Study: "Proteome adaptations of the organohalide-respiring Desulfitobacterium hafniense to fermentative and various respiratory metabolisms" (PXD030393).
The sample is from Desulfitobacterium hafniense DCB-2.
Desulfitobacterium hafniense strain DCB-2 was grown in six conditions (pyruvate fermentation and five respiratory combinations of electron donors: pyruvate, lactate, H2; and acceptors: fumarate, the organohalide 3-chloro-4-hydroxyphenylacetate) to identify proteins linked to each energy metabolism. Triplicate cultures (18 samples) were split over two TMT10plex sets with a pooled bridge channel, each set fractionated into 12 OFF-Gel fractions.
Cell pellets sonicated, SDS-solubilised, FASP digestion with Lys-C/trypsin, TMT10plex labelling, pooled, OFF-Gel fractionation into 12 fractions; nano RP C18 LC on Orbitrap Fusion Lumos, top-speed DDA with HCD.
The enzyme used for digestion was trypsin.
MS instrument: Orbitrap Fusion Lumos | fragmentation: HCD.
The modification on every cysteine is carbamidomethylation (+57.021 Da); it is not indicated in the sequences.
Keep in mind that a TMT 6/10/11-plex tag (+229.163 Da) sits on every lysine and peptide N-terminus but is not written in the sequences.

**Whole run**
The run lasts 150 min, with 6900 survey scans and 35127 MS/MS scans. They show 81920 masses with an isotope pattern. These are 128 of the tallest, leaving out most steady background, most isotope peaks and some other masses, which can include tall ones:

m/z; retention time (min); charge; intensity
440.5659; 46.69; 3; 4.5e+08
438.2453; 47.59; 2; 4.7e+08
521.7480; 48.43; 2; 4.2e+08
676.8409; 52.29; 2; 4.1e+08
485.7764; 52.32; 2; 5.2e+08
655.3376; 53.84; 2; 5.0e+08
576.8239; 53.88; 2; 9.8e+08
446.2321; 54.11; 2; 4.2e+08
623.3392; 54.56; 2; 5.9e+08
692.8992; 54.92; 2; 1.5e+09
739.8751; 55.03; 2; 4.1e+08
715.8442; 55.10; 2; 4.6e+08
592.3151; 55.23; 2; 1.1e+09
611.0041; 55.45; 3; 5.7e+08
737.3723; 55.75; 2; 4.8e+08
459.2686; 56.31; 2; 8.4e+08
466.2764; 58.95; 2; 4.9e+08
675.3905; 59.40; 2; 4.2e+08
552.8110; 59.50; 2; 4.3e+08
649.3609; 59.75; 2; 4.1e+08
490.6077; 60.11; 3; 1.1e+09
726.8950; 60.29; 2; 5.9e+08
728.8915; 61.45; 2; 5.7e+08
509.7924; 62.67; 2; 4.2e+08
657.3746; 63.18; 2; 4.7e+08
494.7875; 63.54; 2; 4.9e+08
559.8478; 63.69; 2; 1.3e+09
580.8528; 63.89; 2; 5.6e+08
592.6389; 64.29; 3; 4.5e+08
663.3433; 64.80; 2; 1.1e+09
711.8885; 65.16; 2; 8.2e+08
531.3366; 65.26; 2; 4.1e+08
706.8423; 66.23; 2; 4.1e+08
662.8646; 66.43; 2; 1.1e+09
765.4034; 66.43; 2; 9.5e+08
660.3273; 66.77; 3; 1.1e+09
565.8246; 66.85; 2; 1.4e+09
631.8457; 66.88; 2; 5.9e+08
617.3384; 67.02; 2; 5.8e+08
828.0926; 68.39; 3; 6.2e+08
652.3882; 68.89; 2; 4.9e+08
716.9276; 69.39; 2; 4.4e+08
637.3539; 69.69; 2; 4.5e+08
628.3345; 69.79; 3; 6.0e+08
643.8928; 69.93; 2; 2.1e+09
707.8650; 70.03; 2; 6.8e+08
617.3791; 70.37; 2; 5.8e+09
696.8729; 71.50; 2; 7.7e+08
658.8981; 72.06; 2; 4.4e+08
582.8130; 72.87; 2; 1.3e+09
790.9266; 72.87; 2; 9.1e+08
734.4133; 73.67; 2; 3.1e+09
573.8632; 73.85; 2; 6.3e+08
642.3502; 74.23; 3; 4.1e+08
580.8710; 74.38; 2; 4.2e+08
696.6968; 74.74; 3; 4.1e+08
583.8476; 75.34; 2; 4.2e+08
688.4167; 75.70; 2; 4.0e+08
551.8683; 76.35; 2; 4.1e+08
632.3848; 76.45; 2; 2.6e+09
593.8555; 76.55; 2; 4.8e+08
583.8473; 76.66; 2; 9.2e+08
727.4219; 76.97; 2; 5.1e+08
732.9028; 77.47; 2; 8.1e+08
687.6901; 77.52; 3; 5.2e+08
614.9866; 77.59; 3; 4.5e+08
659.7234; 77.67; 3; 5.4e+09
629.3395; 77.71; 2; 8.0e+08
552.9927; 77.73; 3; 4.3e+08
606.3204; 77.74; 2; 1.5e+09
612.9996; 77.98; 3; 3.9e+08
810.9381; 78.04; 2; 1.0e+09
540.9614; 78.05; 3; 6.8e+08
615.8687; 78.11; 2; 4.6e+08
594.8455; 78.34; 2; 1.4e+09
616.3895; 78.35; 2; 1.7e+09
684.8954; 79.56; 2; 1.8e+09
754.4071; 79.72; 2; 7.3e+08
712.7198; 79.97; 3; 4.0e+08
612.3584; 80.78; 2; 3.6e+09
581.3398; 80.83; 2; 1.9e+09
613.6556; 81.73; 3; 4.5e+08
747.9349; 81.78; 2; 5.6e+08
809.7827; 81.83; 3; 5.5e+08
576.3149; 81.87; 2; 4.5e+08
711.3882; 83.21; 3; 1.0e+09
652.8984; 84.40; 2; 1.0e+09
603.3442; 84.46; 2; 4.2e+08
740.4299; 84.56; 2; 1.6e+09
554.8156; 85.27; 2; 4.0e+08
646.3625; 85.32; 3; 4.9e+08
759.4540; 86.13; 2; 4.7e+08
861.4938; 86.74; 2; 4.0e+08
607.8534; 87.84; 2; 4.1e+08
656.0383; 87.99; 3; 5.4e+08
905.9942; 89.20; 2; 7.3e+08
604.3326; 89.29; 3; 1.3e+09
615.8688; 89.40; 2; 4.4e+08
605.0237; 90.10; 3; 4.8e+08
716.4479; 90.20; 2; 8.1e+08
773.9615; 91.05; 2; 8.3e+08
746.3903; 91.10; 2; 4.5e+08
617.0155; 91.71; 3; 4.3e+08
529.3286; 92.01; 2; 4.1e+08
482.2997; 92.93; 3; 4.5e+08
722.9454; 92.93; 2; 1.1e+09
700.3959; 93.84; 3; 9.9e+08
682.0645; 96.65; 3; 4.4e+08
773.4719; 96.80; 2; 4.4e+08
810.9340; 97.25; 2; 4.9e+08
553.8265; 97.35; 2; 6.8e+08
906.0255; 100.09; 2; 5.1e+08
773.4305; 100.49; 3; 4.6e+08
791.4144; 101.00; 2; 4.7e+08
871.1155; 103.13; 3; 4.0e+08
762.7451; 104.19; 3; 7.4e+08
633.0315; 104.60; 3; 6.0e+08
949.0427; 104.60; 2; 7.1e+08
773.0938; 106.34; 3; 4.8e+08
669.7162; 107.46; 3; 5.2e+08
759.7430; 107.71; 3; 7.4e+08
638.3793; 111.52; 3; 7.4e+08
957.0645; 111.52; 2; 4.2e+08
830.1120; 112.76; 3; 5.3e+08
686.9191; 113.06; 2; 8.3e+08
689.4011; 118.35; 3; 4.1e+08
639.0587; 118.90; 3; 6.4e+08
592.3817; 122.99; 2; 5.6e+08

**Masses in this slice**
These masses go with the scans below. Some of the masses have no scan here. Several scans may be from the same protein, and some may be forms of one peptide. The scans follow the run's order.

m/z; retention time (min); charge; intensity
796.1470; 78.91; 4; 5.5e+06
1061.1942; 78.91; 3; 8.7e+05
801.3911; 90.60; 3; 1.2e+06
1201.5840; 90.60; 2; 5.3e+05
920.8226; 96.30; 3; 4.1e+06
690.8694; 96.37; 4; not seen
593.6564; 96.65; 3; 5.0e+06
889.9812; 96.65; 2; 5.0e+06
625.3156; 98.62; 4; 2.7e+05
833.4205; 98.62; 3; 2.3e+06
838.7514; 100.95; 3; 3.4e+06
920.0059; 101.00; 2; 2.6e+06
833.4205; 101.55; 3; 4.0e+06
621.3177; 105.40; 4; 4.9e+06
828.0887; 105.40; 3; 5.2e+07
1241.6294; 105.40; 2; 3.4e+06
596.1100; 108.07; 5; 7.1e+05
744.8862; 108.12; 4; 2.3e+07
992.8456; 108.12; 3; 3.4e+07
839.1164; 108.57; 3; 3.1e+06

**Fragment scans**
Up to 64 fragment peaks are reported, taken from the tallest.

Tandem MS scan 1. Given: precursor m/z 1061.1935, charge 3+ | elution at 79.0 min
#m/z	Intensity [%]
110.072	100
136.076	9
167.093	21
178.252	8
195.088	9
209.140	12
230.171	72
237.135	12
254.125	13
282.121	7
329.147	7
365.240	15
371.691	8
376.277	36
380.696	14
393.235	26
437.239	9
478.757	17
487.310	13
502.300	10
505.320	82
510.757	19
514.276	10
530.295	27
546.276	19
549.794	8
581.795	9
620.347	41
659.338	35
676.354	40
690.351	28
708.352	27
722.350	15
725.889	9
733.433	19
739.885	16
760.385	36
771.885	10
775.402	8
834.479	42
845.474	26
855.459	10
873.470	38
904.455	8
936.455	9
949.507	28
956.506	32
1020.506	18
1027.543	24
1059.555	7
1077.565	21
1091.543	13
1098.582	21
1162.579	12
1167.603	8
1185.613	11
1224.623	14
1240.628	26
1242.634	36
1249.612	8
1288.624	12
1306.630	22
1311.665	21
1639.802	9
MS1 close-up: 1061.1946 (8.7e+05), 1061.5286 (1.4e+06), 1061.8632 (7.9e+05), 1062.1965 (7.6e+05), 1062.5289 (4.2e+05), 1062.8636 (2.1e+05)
Interpretation: YHETIM(+15.99)AASGHVAEQAYQDTLDEK
Confidence: 0.99
Source protein: Hydrogenase (NiFe) small subunit HydA (Dhaf_2743, B8FWF7)
Fragment annotation:
110.072	H immonium
136.076	Y immonium
167.093	internal GH-CO
195.088	internal GH
209.140	internal HV-CO
230.171	cleaved tag
237.135	internal HV
282.121	internal SGH
329.147	internal AEQ
365.240	a(1)
371.691	b(4)-H2O++
376.277	y(1)
380.696	b(4)++
393.235	b(1)
437.239	b(5)++
487.310	y(2)-H2O
502.300	a(2)
505.320	y(2)
510.757	b(6)++
530.295	b(2)
546.276	b(7)++
581.795	b(8)++
620.347	y(3)
659.338	b(3)
722.350	b(11)++
733.433	y(4)
760.385	b(4)
771.885	b(12)++
834.479	y(5)
845.474	a(5)
855.459	b(5)-H2O
873.470	b(5)
949.507	y(6)
956.506	b(6)-CH4SO
1020.506	b(6)
1027.543	b(7)-CH4SO
1059.555	y(7)-H2O
1077.565	y(7)
1091.543	b(7)
1098.582	b(8)-CH4SO
1162.579	b(8)
1185.613	b(9)-CH4SO
1240.628	y(8)
1242.634	b(10)-CH4SO
1249.612	b(9)
1288.624	b(10)-H2O
1306.630	b(10)
1311.665	y(9)
1639.802	y(12)

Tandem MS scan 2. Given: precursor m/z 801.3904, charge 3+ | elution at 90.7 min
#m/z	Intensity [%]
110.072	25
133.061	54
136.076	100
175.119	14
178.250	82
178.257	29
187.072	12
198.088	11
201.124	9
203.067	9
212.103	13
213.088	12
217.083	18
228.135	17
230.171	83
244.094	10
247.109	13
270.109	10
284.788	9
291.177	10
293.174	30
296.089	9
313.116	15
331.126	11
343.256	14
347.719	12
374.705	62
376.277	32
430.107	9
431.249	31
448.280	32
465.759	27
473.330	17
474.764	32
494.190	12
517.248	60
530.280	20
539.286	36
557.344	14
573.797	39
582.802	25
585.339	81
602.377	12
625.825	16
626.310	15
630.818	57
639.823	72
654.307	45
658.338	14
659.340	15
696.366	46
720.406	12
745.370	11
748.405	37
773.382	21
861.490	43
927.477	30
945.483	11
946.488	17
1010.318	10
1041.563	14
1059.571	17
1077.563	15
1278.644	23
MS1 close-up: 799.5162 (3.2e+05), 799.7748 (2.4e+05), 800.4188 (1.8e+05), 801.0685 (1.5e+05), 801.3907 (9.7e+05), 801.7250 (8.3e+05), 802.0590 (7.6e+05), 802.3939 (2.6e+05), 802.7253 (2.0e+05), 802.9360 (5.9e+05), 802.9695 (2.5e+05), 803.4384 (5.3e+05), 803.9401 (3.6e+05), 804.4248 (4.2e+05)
Interpretation: AFHYLSESNIVQYSDQSAN
Confidence: 0.99
Source protein: Uroporphyrinogen decarboxylase (URO-D) domain-containing protein (Dhaf_0721, B8FVZ9)
Fragment annotation:
110.072	H immonium
133.061	y(1)
136.076	Y immonium
187.072	y(2)-NH3
201.124	internal LS
203.067	internal SD
217.083	internal SE
228.135	internal NI
230.171	cleaved tag
244.094	internal DQ
293.174	b(3)++
313.116	internal ESN-H2O
331.126	internal ESN
374.705	b(4)++
431.249	b(5)++
448.280	b(2)
465.759	b(6)-H2O++
474.764	b(6)++
494.190	internal QYSD
530.280	b(7)-H2O++
539.286	b(7)++
557.344	a(3)
573.797	b(8)-H2O++
582.802	b(8)++
585.339	b(3)
630.818	b(9)-H2O++
639.823	b(9)++
696.366	b(10)++
720.406	a(4)
748.405	b(4)
861.490	b(5)
1077.563	b(7)
1278.644	b(9)

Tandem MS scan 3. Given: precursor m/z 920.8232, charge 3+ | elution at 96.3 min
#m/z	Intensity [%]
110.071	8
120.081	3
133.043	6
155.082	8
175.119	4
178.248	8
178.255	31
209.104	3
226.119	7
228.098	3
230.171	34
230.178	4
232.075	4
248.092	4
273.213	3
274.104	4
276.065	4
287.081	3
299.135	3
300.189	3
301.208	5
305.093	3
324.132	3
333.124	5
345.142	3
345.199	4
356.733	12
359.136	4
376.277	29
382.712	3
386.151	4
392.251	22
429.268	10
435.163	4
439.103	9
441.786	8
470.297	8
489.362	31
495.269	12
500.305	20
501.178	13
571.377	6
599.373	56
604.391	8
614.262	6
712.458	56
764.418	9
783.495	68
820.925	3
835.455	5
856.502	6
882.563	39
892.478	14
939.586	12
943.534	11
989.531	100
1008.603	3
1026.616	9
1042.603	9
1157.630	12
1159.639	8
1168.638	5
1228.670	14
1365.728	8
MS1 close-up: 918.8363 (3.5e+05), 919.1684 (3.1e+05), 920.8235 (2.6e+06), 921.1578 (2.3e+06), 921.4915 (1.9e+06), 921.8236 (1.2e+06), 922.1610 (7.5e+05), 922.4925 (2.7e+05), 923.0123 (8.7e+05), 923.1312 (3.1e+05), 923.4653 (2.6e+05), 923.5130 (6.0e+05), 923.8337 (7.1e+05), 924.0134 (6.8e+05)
Interpretation: AQAVIAVGSCATDGAGIPGACDIK
Confidence: 0.99
Source protein: Hydrogenase (NiFe) small subunit HydA (Dhaf_2743, B8FWF7)
Fragment annotation:
133.043	C(cam) immonium
155.082	internal PG
226.119	internal PGA
230.171	cleaved tag
232.075	internal CA
273.213	a(1)
274.104	internal TDG
276.065	internal CD
287.081	internal GSC-H2O
301.208	b(1)
305.093	internal GSC
333.124	internal CAT
345.142	internal ATDG
376.277	y(1)
382.712	y(4)++
386.151	internal PGAC
429.268	b(2)
489.362	y(2)
495.269	y(7)++
500.305	b(3)
501.178	internal PGACD
571.377	a(4)
599.373	b(4)
604.391	y(3)
614.262	internal PGACDI
712.458	b(5)
764.418	y(4)
783.495	b(6)
835.455	y(5)
882.563	b(7)
892.478	y(6)
939.586	b(8)
989.531	y(7)
1008.603	b(9)-H2O
1026.616	b(9)
1159.639	y(9)
1168.638	b(10)-H2O

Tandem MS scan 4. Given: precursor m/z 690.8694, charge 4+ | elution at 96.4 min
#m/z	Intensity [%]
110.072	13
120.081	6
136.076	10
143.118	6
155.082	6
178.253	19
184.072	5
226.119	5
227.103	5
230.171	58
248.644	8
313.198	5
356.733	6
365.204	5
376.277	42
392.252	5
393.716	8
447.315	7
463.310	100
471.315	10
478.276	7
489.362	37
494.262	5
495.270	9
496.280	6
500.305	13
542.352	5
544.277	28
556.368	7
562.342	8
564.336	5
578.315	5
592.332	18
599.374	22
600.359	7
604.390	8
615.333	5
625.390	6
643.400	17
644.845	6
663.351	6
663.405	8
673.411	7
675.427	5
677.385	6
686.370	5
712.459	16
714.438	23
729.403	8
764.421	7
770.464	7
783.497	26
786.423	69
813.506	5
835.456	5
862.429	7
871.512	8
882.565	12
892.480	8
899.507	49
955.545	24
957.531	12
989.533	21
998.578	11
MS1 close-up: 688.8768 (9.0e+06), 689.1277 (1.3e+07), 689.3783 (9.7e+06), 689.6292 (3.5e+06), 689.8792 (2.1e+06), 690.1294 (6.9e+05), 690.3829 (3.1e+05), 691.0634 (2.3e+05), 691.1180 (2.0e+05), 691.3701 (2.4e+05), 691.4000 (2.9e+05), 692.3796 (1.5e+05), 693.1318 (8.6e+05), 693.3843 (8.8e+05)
The same neutral mass as scan 3, in a different charge state and at about the same time. Shared peaks include that scan's y(1), y(2), y(3), y(4), y(5), y(6), y(7) and y(7)++.
Interpretation: AQAVIAVGSCATDGAGIPGACDIK
Confidence: 0.99
Source protein: Hydrogenase (NiFe) small subunit HydA (Dhaf_2743, B8FWF7)
Fragment annotation:
226.119	internal PGA
230.171	cleaved tag
376.277	y(1)
489.362	y(2)
495.270	y(7)++
500.305	b(3)
599.374	b(4)
604.390	y(3)
686.370	precursor-H2O++++
712.459	b(5)
764.421	y(4)
783.497	b(6)
835.456	y(5)
882.565	b(7)
892.480	y(6)
989.533	y(7)

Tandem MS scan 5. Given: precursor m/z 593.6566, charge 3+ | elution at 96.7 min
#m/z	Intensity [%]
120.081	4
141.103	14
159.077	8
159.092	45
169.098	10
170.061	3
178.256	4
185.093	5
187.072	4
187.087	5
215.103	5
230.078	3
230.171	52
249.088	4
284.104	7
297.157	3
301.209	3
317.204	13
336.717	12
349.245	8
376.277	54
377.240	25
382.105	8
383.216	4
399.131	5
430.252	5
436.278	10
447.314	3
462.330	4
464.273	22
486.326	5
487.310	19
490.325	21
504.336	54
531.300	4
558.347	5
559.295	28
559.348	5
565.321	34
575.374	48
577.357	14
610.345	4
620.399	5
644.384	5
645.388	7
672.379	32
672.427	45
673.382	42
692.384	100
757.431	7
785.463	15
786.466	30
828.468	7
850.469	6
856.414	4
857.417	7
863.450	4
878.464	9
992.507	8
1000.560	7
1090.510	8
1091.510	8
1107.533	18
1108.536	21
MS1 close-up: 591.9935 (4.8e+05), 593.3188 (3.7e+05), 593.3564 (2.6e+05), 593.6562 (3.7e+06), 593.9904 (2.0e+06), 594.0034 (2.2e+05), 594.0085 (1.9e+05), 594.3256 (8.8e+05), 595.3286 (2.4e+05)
Interpretation: FLSDWNDPAQK
Confidence: 0.99
Source protein: Hydrogenase (NiFe) small subunit HydA (Dhaf_2743, B8FWF7)
Fragment annotation:
120.081	F immonium
141.103	internal PA-CO
159.092	W immonium
169.098	internal PA
230.078	internal ND
230.171	cleaved tag
297.157	internal PAQ
336.717	y(4)++
349.245	a(1)
376.277	y(1)
377.240	b(1)
462.330	a(2)
486.326	y(2)-H2O
487.310	y(2)-NH3
490.325	b(2)
504.336	y(2)
558.347	y(3)-NH3
559.348	b(3)-H2O
575.374	y(3)
577.357	b(3)
672.427	y(4)
692.384	b(4)
850.469	a(5)
878.464	b(5)
992.507	b(6)
1090.510	b(7)-NH3
1091.510	b(7)-NH3 13C
1107.533	b(7)
1108.536	b(7) 13C

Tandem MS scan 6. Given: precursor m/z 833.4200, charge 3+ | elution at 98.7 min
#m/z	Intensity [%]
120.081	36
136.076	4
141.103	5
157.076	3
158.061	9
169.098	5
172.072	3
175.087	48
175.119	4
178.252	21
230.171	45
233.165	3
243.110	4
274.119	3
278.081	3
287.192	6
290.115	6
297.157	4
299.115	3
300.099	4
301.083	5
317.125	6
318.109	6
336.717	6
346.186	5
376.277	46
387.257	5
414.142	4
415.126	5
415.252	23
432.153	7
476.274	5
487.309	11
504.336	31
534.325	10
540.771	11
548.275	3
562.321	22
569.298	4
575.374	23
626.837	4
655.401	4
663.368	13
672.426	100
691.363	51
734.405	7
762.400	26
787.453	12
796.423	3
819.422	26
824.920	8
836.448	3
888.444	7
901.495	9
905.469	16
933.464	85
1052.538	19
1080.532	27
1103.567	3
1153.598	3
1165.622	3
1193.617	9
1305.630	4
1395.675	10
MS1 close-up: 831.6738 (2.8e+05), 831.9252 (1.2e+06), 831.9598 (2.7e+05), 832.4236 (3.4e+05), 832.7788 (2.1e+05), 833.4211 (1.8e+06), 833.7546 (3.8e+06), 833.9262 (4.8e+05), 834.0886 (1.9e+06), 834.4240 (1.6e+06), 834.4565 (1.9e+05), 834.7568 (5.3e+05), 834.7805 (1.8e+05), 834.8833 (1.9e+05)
Compared with scan 5, the neutral mass is about 719.29 Da heavier. The peaks in common include scan 5's y(1), y(2), y(3), y(4) and y(4)++.
Interpretation: GQFEAGNFLSDW(+15.99)NDPAQK
Confidence: 0.90
Source protein: Hydrogenase (NiFe) small subunit HydA (Dhaf_2743, B8FWF7)
Fragment annotation:
120.081	F immonium
141.103	internal PA-CO
169.098	internal PA
172.072	internal GN
230.171	cleaved tag
243.110	internal AGN
287.192	b(1)
290.115	internal DW(+15.99)-CO
297.157	internal PAQ
317.125	internal W(+15.99)N
318.109	internal DW(+15.99)
336.717	y(4)++
376.277	y(1)
387.257	a(2)
415.252	b(2)
432.153	internal DW(+15.99)N
487.309	y(2)-NH3
504.336	y(2)
534.325	a(3)
562.321	b(3)
575.374	y(3)
655.401	y(4)-NH3
663.368	a(4)
672.426	y(4)
691.363	b(4)
734.405	a(5)
762.400	b(5)
787.453	y(5)
819.422	b(6)
901.495	y(6)
905.469	a(7)
933.464	b(7)
1052.538	a(8)
1080.532	b(8)
1103.567	y(7)
1165.622	a(9)
1193.617	b(9)
1305.630	y(9)
1395.675	b(11)

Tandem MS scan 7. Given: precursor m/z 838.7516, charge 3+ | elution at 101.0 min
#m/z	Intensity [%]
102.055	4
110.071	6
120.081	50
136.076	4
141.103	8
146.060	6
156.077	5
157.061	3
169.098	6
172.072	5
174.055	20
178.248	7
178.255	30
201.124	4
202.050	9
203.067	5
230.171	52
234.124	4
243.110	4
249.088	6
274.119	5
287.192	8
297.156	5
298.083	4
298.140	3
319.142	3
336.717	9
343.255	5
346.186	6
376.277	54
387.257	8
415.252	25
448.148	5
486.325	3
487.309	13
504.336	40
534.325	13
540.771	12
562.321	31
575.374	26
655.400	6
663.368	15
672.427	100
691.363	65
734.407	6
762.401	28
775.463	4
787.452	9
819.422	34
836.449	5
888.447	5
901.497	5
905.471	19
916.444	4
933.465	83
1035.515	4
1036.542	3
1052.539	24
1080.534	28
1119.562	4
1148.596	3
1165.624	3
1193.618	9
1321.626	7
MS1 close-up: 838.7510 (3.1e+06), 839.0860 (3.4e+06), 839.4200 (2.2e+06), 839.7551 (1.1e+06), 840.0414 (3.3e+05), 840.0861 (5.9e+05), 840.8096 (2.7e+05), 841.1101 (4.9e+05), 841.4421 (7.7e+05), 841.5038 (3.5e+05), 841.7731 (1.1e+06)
Relative to scan 6, the neutral mass is about 15.99 Da heavier. The peaks in common include scan 6's b(9), y(1), y(2), y(3), y(4), y(4)++, y(5) and y(6). Moved by the same mass: that scan's y(7) to 1119.562, y(9) to 1321.626.
Interpretation: GQFEAGNFLSDW(+31.99)NDPAQK
Confidence: 0.90
Source protein: Hydrogenase (NiFe) small subunit HydA (Dhaf_2743, B8FWF7)
Fragment annotation:
102.055	E immonium
120.081	F immonium
141.103	internal PA-CO
169.098	internal PA
172.072	internal GN
201.124	internal LS
203.067	internal SD
230.171	cleaved tag
243.110	internal AGN
287.192	b(1)
297.156	internal PAQ
319.142	internal GNF
336.717	y(4)++
376.277	y(1)
387.257	a(2)
415.252	b(2)
448.148	internal DW(+31.99)N
486.325	y(2)-H2O
487.309	y(2)-NH3
504.336	y(2)
534.325	a(3)
562.321	b(3)
575.374	y(3)
655.400	y(4)-NH3
663.368	a(4)
672.427	y(4)
691.363	b(4)
734.407	a(5)
762.401	b(5)
787.452	y(5)
819.422	b(6)
901.497	y(6)
905.471	a(7)
916.444	b(7)-NH3
933.465	b(7)
1052.539	a(8)
1080.534	b(8)
1119.562	y(7)
1165.624	a(9)
1193.618	b(9)
1321.626	y(9)

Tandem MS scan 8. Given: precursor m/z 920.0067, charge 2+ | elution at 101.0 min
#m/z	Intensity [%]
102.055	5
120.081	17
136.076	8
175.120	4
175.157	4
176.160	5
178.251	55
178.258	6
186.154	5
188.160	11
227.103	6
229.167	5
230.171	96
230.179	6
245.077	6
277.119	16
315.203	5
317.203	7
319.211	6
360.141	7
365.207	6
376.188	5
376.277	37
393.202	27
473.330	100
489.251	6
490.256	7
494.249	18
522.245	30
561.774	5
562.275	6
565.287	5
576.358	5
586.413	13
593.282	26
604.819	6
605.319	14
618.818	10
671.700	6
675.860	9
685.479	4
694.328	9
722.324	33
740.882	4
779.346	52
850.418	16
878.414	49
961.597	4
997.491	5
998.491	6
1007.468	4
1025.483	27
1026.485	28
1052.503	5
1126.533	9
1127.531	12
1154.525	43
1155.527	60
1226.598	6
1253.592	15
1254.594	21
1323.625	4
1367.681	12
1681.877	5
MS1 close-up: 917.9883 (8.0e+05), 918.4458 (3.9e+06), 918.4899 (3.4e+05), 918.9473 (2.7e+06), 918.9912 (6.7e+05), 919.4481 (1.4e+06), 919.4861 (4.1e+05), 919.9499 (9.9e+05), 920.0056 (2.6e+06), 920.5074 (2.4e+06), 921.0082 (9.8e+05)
Interpretation: no peptide assigned

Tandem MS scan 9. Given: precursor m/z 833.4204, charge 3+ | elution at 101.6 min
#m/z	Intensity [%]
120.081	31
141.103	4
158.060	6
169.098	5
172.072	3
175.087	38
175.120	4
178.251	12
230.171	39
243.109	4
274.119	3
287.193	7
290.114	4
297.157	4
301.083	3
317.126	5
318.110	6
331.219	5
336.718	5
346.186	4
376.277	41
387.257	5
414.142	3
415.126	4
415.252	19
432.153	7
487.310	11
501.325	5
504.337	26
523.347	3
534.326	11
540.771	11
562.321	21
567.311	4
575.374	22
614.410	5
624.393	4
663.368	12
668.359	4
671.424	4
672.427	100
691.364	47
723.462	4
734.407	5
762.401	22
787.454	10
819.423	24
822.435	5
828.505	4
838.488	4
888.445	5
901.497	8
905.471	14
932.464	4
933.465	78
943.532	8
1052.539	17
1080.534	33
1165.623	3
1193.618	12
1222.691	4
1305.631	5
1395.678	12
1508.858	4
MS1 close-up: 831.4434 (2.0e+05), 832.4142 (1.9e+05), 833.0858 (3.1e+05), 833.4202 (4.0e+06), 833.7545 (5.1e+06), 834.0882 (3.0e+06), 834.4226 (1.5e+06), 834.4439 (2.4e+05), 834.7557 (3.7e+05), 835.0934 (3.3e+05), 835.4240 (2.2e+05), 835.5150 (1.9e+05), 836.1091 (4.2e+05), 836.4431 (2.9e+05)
The same precursor as scan 6, but 3 min later. Shared peaks include that scan's y(1), y(2), y(3), y(4), y(4)++, y(5), y(6) and y(9).
Interpretation: GQFEAGNFLSDW(+15.99)NDPAQK
Confidence: 0.90
Source protein: Hydrogenase (NiFe) small subunit HydA (Dhaf_2743, B8FWF7)
Fragment annotation:
120.081	F immonium
141.103	internal PA-CO
169.098	internal PA
172.072	internal GN
230.171	cleaved tag
243.109	internal AGN
287.193	b(1)
290.114	internal DW(+15.99)-CO
297.157	internal PAQ
317.126	internal W(+15.99)N
318.110	internal DW(+15.99)
336.718	y(4)++
376.277	y(1)
387.257	a(2)
415.252	b(2)
432.153	internal DW(+15.99)N
487.310	y(2)-NH3
504.337	y(2)
534.326	a(3)
562.321	b(3)
575.374	y(3)
663.368	a(4)
672.427	y(4)
691.364	b(4)
734.407	a(5)
762.401	b(5)
787.454	y(5)
819.423	b(6)
901.497	y(6)
905.471	a(7)
933.465	b(7)
1052.539	a(8)
1080.534	b(8)
1165.623	a(9)
1193.618	b(9)
1305.631	y(9)
1395.678	b(11)

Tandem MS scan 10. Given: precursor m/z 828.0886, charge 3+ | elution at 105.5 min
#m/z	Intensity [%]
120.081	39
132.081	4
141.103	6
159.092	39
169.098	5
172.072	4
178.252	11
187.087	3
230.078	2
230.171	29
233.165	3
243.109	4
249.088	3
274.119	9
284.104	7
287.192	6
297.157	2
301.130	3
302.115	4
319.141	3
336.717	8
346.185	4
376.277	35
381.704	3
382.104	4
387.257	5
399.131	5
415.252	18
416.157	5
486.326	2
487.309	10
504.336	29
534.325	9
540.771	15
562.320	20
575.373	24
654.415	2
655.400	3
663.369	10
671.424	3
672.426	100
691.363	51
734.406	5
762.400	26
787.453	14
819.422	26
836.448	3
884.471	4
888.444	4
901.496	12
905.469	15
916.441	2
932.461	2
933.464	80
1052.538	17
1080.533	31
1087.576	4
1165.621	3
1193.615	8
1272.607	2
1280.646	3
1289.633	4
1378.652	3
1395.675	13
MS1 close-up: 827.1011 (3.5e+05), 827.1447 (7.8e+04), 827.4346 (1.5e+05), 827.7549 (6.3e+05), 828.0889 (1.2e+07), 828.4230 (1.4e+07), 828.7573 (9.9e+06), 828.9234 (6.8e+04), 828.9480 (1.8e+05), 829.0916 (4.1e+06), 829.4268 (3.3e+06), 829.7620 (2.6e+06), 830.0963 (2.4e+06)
Compared with scan 6, the neutral mass is about 15.99 Da lighter. Recurring here: scan 6's b(11), y(1), y(2), y(3), y(4), y(4)++, y(5) and y(6). Shifted by that mass: scan 6's y(7) to 1087.576, y(9) to 1289.633.
Interpretation: GQFEAGNFLSDWNDPAQK
Confidence: 0.99
Source protein: Hydrogenase (NiFe) small subunit HydA (Dhaf_2743, B8FWF7)
Fragment annotation:
120.081	F immonium
141.103	internal PA-CO
159.092	W immonium
169.098	internal PA
172.072	internal GN
230.078	internal ND
230.171	cleaved tag
243.109	internal AGN
274.119	internal DW-CO
287.192	b(1)
297.157	internal PAQ
301.130	internal WN
302.115	internal DW
319.141	internal GNF
336.717	y(4)++
376.277	y(1)
387.257	a(2)
415.252	b(2)
416.157	internal DWN
486.326	y(2)-H2O
487.309	y(2)-NH3
504.336	y(2)
534.325	a(3)
562.320	b(3)
575.373	y(3)
654.415	y(4)-H2O
655.400	y(4)-NH3
663.369	a(4)
672.426	y(4)
691.363	b(4)
734.406	a(5)
762.400	b(5)
787.453	y(5)
819.422	b(6)
884.471	y(6)-NH3
901.496	y(6)
905.469	a(7)
916.441	b(7)-NH3
933.464	b(7)
1052.538	a(8)
1080.533	b(8)
1087.576	y(7)
1165.621	a(9)
1193.615	b(9)
1272.607	y(9)-NH3
1280.646	b(10)
1289.633	y(9)
1378.652	b(11)-NH3
1395.675	b(11)

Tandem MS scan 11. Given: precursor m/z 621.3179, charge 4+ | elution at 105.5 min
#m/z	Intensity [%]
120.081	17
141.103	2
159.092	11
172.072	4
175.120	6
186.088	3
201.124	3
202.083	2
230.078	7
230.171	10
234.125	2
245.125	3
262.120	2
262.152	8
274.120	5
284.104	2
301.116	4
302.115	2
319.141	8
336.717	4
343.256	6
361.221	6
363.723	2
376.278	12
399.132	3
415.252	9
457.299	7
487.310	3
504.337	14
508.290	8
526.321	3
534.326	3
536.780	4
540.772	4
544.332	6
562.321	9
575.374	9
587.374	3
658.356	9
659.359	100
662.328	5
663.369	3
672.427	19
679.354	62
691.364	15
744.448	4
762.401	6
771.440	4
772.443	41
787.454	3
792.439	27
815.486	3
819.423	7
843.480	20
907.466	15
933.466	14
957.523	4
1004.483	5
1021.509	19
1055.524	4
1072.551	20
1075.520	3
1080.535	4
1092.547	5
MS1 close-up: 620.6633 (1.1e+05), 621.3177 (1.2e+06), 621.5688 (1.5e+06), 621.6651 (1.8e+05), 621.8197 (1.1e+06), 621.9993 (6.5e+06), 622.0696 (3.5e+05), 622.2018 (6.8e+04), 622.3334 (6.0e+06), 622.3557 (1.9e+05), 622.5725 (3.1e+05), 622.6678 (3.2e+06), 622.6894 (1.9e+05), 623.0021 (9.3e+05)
Same neutral mass as scan 10, in a different charge state and at about the same time. Recurring here: scan 10's b(7), b(8), y(1), y(2), y(3), y(4), y(4)++ and y(5).
Interpretation: GQFEAGNFLSDWNDPAQK
Confidence: 0.99
Source protein: Hydrogenase (NiFe) small subunit HydA (Dhaf_2743, B8FWF7)
Fragment annotation:
120.081	F immonium
159.092	W immonium
230.171	cleaved tag
319.141	internal GNF
336.717	y(4)++
376.278	y(1)
415.252	b(2)
487.310	y(2)-NH3
504.337	y(2)
534.326	a(3)
562.321	b(3)
575.374	y(3)
663.369	a(4)
672.427	y(4)
691.364	b(4)
762.401	b(5)
787.454	y(5)
819.423	b(6)
933.466	b(7)
1080.535	b(8)
Probably co-isolated: LNSDLANDLGNFVSR, 3+, precursor 622.00. Ions: y(1) 175.120, y(2) 262.152, y(3) 361.221, b(2) 457.299, y(4) 508.290, b(3) 544.332, b(4) 659.359, y(6) 679.354, b(5) 772.443, y(7) 792.439, b(6) 843.480, y(8) 907.466, b(7) 957.523, y(9) 1021.509, b(8) 1072.551, y(10) 1092.547

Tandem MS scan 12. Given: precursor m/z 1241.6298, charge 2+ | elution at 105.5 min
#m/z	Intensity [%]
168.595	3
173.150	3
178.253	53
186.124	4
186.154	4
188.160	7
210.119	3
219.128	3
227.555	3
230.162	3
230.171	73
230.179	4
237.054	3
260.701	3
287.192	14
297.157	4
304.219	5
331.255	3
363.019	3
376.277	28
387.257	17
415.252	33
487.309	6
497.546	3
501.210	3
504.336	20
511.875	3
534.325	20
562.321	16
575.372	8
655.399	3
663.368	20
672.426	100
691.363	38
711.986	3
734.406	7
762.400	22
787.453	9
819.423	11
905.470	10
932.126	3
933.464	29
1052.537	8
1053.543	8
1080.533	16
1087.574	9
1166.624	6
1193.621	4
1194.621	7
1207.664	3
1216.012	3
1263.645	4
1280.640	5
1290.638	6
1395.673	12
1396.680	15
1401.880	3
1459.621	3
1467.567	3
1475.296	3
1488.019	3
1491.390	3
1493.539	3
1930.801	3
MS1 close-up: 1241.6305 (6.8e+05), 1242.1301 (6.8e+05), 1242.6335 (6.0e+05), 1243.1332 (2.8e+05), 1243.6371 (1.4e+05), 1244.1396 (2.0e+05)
Same neutral mass as scan 10, at another charge and at about the same time. The peaks in common include that scan's b(10), b(11), y(1), y(2), y(3), y(4), y(5) and y(7).
Interpretation: GQFEAGNFLSDWNDPAQK
Confidence: 0.99
Source protein: Hydrogenase (NiFe) small subunit HydA (Dhaf_2743, B8FWF7)
Fragment annotation:
230.171	cleaved tag
287.192	b(1)
297.157	internal PAQ
376.277	y(1)
387.257	a(2)
415.252	b(2)
487.309	y(2)-NH3
504.336	y(2)
534.325	a(3)
562.321	b(3)
575.372	y(3)
655.399	y(4)-NH3
663.368	a(4)
672.426	y(4)
691.363	b(4)
734.406	a(5)
762.400	b(5)
787.453	y(5)
819.423	b(6)
905.470	a(7)
933.464	b(7)
1052.537	a(8)
1053.543	a(8) 13C
1080.533	b(8)
1087.574	y(7)
1193.621	b(9)
1280.640	b(10)
1395.673	b(11)
1396.680	b(11) 13C

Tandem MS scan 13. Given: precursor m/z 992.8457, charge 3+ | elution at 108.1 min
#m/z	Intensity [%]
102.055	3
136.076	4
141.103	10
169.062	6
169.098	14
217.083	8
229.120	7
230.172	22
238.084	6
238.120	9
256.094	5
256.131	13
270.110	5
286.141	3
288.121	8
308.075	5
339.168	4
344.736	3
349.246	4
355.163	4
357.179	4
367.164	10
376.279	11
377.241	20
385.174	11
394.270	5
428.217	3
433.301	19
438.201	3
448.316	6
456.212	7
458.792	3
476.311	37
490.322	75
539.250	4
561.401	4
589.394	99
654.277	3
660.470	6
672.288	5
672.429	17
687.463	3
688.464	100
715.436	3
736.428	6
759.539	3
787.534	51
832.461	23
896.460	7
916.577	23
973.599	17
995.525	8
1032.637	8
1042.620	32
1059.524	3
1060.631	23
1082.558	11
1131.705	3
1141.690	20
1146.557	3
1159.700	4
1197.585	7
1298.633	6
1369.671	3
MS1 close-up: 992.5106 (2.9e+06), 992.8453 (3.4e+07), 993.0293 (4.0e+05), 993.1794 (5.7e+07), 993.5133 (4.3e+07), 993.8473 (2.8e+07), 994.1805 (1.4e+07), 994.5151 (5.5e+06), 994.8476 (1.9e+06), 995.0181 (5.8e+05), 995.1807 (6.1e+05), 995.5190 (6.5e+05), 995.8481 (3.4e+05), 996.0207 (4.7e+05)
Interpretation: FVLVVEGSVPASEATDSYCM(+15.99)VGGK
Confidence: 0.99
Source protein: Hydrogenase (NiFe) small subunit HydA (Dhaf_2743, B8FWF7)
Fragment annotation:
102.055	E immonium
136.076	Y immonium
141.103	internal PA-CO
169.098	internal PA
217.083	internal SE
229.120	internal VE
230.172	cleaved tag
238.120	internal PAS-H2O
256.131	internal PAS
270.110	internal ASE-H2O
286.141	internal VEG
288.121	internal ASE
308.075	internal CM(+15.99)
349.246	a(1)
376.279	y(1)
377.241	b(1)
385.174	internal PASE
433.301	y(2)
448.316	a(2)
456.212	internal PASEA
476.311	b(2)
490.322	y(3)
561.401	a(3)
589.394	b(3)
660.470	a(4)
672.429	y(5)-CH4SO
688.464	b(4)
736.428	y(5)
759.539	a(5)
787.534	b(5)
832.461	y(6)-CH4SO
896.460	y(6)
916.577	b(6)
973.599	b(7)
995.525	y(7)-CH4SO
1032.637	a(8)
1042.620	b(8)-H2O
1059.524	y(7)
1060.631	b(8)
1082.558	y(8)-CH4SO
1131.705	a(9)
1141.690	b(9)-H2O
1146.557	y(8)
1159.700	b(9)
1197.585	y(9)-CH4SO
1298.633	y(10)-CH4SO
1369.671	y(11)-CH4SO

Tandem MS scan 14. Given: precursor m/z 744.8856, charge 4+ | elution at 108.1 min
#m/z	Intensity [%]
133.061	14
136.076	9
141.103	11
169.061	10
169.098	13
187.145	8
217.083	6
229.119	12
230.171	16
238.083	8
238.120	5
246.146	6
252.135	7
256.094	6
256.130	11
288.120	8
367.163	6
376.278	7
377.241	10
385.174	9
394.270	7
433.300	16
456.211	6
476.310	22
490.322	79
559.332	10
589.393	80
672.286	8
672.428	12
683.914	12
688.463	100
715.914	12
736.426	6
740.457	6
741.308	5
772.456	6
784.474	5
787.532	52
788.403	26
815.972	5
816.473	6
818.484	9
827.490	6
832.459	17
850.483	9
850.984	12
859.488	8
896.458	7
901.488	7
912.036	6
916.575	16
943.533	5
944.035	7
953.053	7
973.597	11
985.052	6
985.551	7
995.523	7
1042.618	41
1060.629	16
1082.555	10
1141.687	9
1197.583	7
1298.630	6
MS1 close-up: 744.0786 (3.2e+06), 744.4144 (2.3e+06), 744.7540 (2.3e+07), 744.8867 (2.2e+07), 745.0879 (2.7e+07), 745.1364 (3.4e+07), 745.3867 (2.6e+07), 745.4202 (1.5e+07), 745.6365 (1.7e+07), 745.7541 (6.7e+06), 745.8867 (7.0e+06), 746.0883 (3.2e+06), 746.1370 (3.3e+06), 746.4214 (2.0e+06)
Same neutral mass as scan 13, in a different charge state and at about the same time. The peaks in common include scan 13's b(6), b(7), b(8), y(1), y(2), y(3), y(5) and y(6).
Interpretation: FVLVVEGSVPASEATDSYCM(+15.99)VGGK
Confidence: 0.99
Source protein: Hydrogenase (NiFe) small subunit HydA (Dhaf_2743, B8FWF7)
Fragment annotation:
136.076	Y immonium
141.103	internal PA-CO
169.098	internal PA
217.083	internal SE
229.119	internal VE
230.171	cleaved tag
238.120	internal PAS-H2O
256.130	internal PAS
288.120	internal ASE
376.278	y(1)
377.241	b(1)
385.174	internal PASE
433.300	y(2)
456.211	internal PASEA
476.310	b(2)
490.322	y(3)
589.393	b(3)
672.428	y(5)-CH4SO
688.463	b(4)
736.426	y(5)
787.532	b(5)
832.459	y(6)-CH4SO
896.458	y(6)
916.575	b(6)
973.597	b(7)
995.523	y(7)-CH4SO
1042.618	b(8)-H2O
1060.629	b(8)
1082.555	y(8)-CH4SO
1141.687	b(9)-H2O
1197.583	y(9)-CH4SO
1298.630	y(10)-CH4SO

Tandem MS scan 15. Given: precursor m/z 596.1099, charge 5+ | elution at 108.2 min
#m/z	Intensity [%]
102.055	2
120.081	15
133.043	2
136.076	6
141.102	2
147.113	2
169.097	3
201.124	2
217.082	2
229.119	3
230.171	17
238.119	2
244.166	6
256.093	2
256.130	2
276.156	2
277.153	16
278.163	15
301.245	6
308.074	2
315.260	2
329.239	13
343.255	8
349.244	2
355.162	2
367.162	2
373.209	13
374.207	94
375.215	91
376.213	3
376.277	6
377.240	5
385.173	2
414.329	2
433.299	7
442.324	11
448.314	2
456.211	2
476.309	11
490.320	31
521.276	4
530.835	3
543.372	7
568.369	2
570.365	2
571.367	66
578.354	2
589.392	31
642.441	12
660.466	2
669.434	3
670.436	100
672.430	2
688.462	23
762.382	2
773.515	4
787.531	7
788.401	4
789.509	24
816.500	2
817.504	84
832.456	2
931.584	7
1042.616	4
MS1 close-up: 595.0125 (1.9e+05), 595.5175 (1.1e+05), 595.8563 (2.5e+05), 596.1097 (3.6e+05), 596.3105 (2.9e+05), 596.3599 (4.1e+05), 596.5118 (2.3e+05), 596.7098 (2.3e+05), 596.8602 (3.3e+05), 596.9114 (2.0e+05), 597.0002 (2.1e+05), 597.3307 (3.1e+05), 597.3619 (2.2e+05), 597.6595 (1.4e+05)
Same neutral mass as scan 14, in a different charge state and at about the same time. The peaks in common include scan 14's b(1), b(2), b(3), b(4), b(5), y(1), y(2) and y(3).
Interpretation: FVLVVEGSVPASEATDSYCM(+15.99)VGGK
Confidence: 0.85
Not ruled out: FVLVVEGSVP(+15.99)ASEATDSYCMVGGK (0.05)
The fragments leave the site open.
Source protein: Hydrogenase (NiFe) small subunit HydA (Dhaf_2743, B8FWF7)
Fragment annotation (best match):
102.055	E immonium
120.081	F immonium
133.043	C(cam) immonium
136.076	Y immonium
230.171	cleaved tag
238.119	internal PAS-H2O
256.130	internal PAS
349.244	a(1)
376.277	y(1)
377.240	b(1)
385.173	internal PASE
433.299	y(2)
448.314	a(2)
456.211	internal PASEA
476.309	b(2)
490.320	y(3)
589.392	b(3)
660.466	a(4)
672.430	y(5)-CH4SO
688.462	b(4)
787.531	b(5)
832.456	y(6)-CH4SO
1042.616	b(8)-H2O

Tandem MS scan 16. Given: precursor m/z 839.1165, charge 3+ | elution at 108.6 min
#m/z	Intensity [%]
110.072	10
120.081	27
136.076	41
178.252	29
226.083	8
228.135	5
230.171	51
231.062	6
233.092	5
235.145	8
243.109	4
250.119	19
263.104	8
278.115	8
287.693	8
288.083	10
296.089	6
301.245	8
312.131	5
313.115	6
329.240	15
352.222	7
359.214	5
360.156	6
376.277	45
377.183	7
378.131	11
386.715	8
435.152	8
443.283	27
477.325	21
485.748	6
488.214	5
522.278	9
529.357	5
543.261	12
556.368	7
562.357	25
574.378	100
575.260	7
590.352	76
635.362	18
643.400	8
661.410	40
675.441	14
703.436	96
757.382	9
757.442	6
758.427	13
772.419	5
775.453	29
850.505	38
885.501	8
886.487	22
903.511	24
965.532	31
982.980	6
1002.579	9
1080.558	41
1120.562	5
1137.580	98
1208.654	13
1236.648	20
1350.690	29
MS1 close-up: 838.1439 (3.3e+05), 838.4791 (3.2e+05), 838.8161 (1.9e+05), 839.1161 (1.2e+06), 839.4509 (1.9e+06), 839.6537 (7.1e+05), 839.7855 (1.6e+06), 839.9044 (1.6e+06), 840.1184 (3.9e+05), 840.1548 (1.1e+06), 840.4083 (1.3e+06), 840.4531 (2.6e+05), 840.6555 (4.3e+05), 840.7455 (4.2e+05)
Interpretation: VNFIFDDGVNYVQNSPTK
Confidence: 0.99
Source protein: Polyamine aminopropyltransferase (speE, B8FZR1)
Fragment annotation:
120.081	F immonium
136.076	Y immonium
228.135	internal VQ
230.171	cleaved tag
231.062	internal DD
243.109	internal QN
250.119	internal NY-CO
263.104	internal FD
278.115	internal NY
287.693	y(3)++
288.083	internal DDG
301.245	a(1)
329.240	b(1)
376.277	y(1)
377.183	internal VNY
378.131	internal FDD
435.152	internal FDDG
443.283	b(2)
477.325	y(2)
556.368	y(3)-H2O
562.357	a(3)
574.378	y(3)
590.352	b(3)
643.400	y(4)-H2O
661.410	y(4)
675.441	a(4)
703.436	b(4)
757.442	y(5)-H2O
758.427	y(5)-NH3
775.453	y(5)
850.505	b(5)
885.501	y(6)-H2O
886.487	y(6)-NH3
903.511	y(6)
965.532	b(6)
1002.579	y(7)
1080.558	b(7)
1120.562	b(8)-NH3
1137.580	b(8)
1208.654	a(9)
1236.648	b(9)
1350.690	b(10)

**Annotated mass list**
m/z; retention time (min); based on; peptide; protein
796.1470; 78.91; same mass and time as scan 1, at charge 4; YHETIM(+15.99)AASGHVAEQAYQDTLDEK; Hydrogenase (NiFe) small subunit HydA (B8FWF7)
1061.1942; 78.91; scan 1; YHETIM(+15.99)AASGHVAEQAYQDTLDEK; Hydrogenase (NiFe) small subunit HydA (B8FWF7)
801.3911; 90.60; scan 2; AFHYLSESNIVQYSDQSAN; Uroporphyrinogen decarboxylase (URO-D) domain-containing protein (B8FVZ9)
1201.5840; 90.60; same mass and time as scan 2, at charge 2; AFHYLSESNIVQYSDQSAN; Uroporphyrinogen decarboxylase (URO-D) domain-containing protein (B8FVZ9)
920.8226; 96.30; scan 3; AQAVIAVGSCATDGAGIPGACDIK; Hydrogenase (NiFe) small subunit HydA (B8FWF7)
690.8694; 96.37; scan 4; AQAVIAVGSCATDGAGIPGACDIK; Hydrogenase (NiFe) small subunit HydA (B8FWF7)
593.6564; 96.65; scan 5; FLSDWNDPAQK; Hydrogenase (NiFe) small subunit HydA (B8FWF7)
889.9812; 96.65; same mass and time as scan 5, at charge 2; FLSDWNDPAQK; Hydrogenase (NiFe) small subunit HydA (B8FWF7)
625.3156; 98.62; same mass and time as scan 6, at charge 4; GQFEAGNFLSDW(+15.99)NDPAQK; Hydrogenase (NiFe) small subunit HydA (B8FWF7)
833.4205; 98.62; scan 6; GQFEAGNFLSDW(+15.99)NDPAQK; Hydrogenase (NiFe) small subunit HydA (B8FWF7)
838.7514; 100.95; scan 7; GQFEAGNFLSDW(+31.99)NDPAQK; Hydrogenase (NiFe) small subunit HydA (B8FWF7)
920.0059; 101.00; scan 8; unlabelled; -
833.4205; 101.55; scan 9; GQFEAGNFLSDW(+15.99)NDPAQK; Hydrogenase (NiFe) small subunit HydA (B8FWF7)
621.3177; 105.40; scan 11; GQFEAGNFLSDWNDPAQK; Hydrogenase (NiFe) small subunit HydA (B8FWF7)
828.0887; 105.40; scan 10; GQFEAGNFLSDWNDPAQK; Hydrogenase (NiFe) small subunit HydA (B8FWF7)
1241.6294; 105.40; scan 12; GQFEAGNFLSDWNDPAQK; Hydrogenase (NiFe) small subunit HydA (B8FWF7)
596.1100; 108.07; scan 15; FVLVVEGSVPASEATDSYCM(+15.99)VGGK (site uncertain); Hydrogenase (NiFe) small subunit HydA (B8FWF7)
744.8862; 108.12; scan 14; FVLVVEGSVPASEATDSYCM(+15.99)VGGK; Hydrogenase (NiFe) small subunit HydA (B8FWF7)
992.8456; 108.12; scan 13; FVLVVEGSVPASEATDSYCM(+15.99)VGGK; Hydrogenase (NiFe) small subunit HydA (B8FWF7)
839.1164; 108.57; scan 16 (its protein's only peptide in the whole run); VNFIFDDGVNYVQNSPTK; speE (rests on one peptide)

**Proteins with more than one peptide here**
- Scans 1, 3, 4, 5, 6, 7, 9, 10, 11, 12, 13, 14 and 15: 5 peptides of Hydrogenase (NiFe) small subunit HydA (Dhaf_2743, B8FWF7). These scans cover residues 86-133, 146-169 and 237-254 of its 362 residues.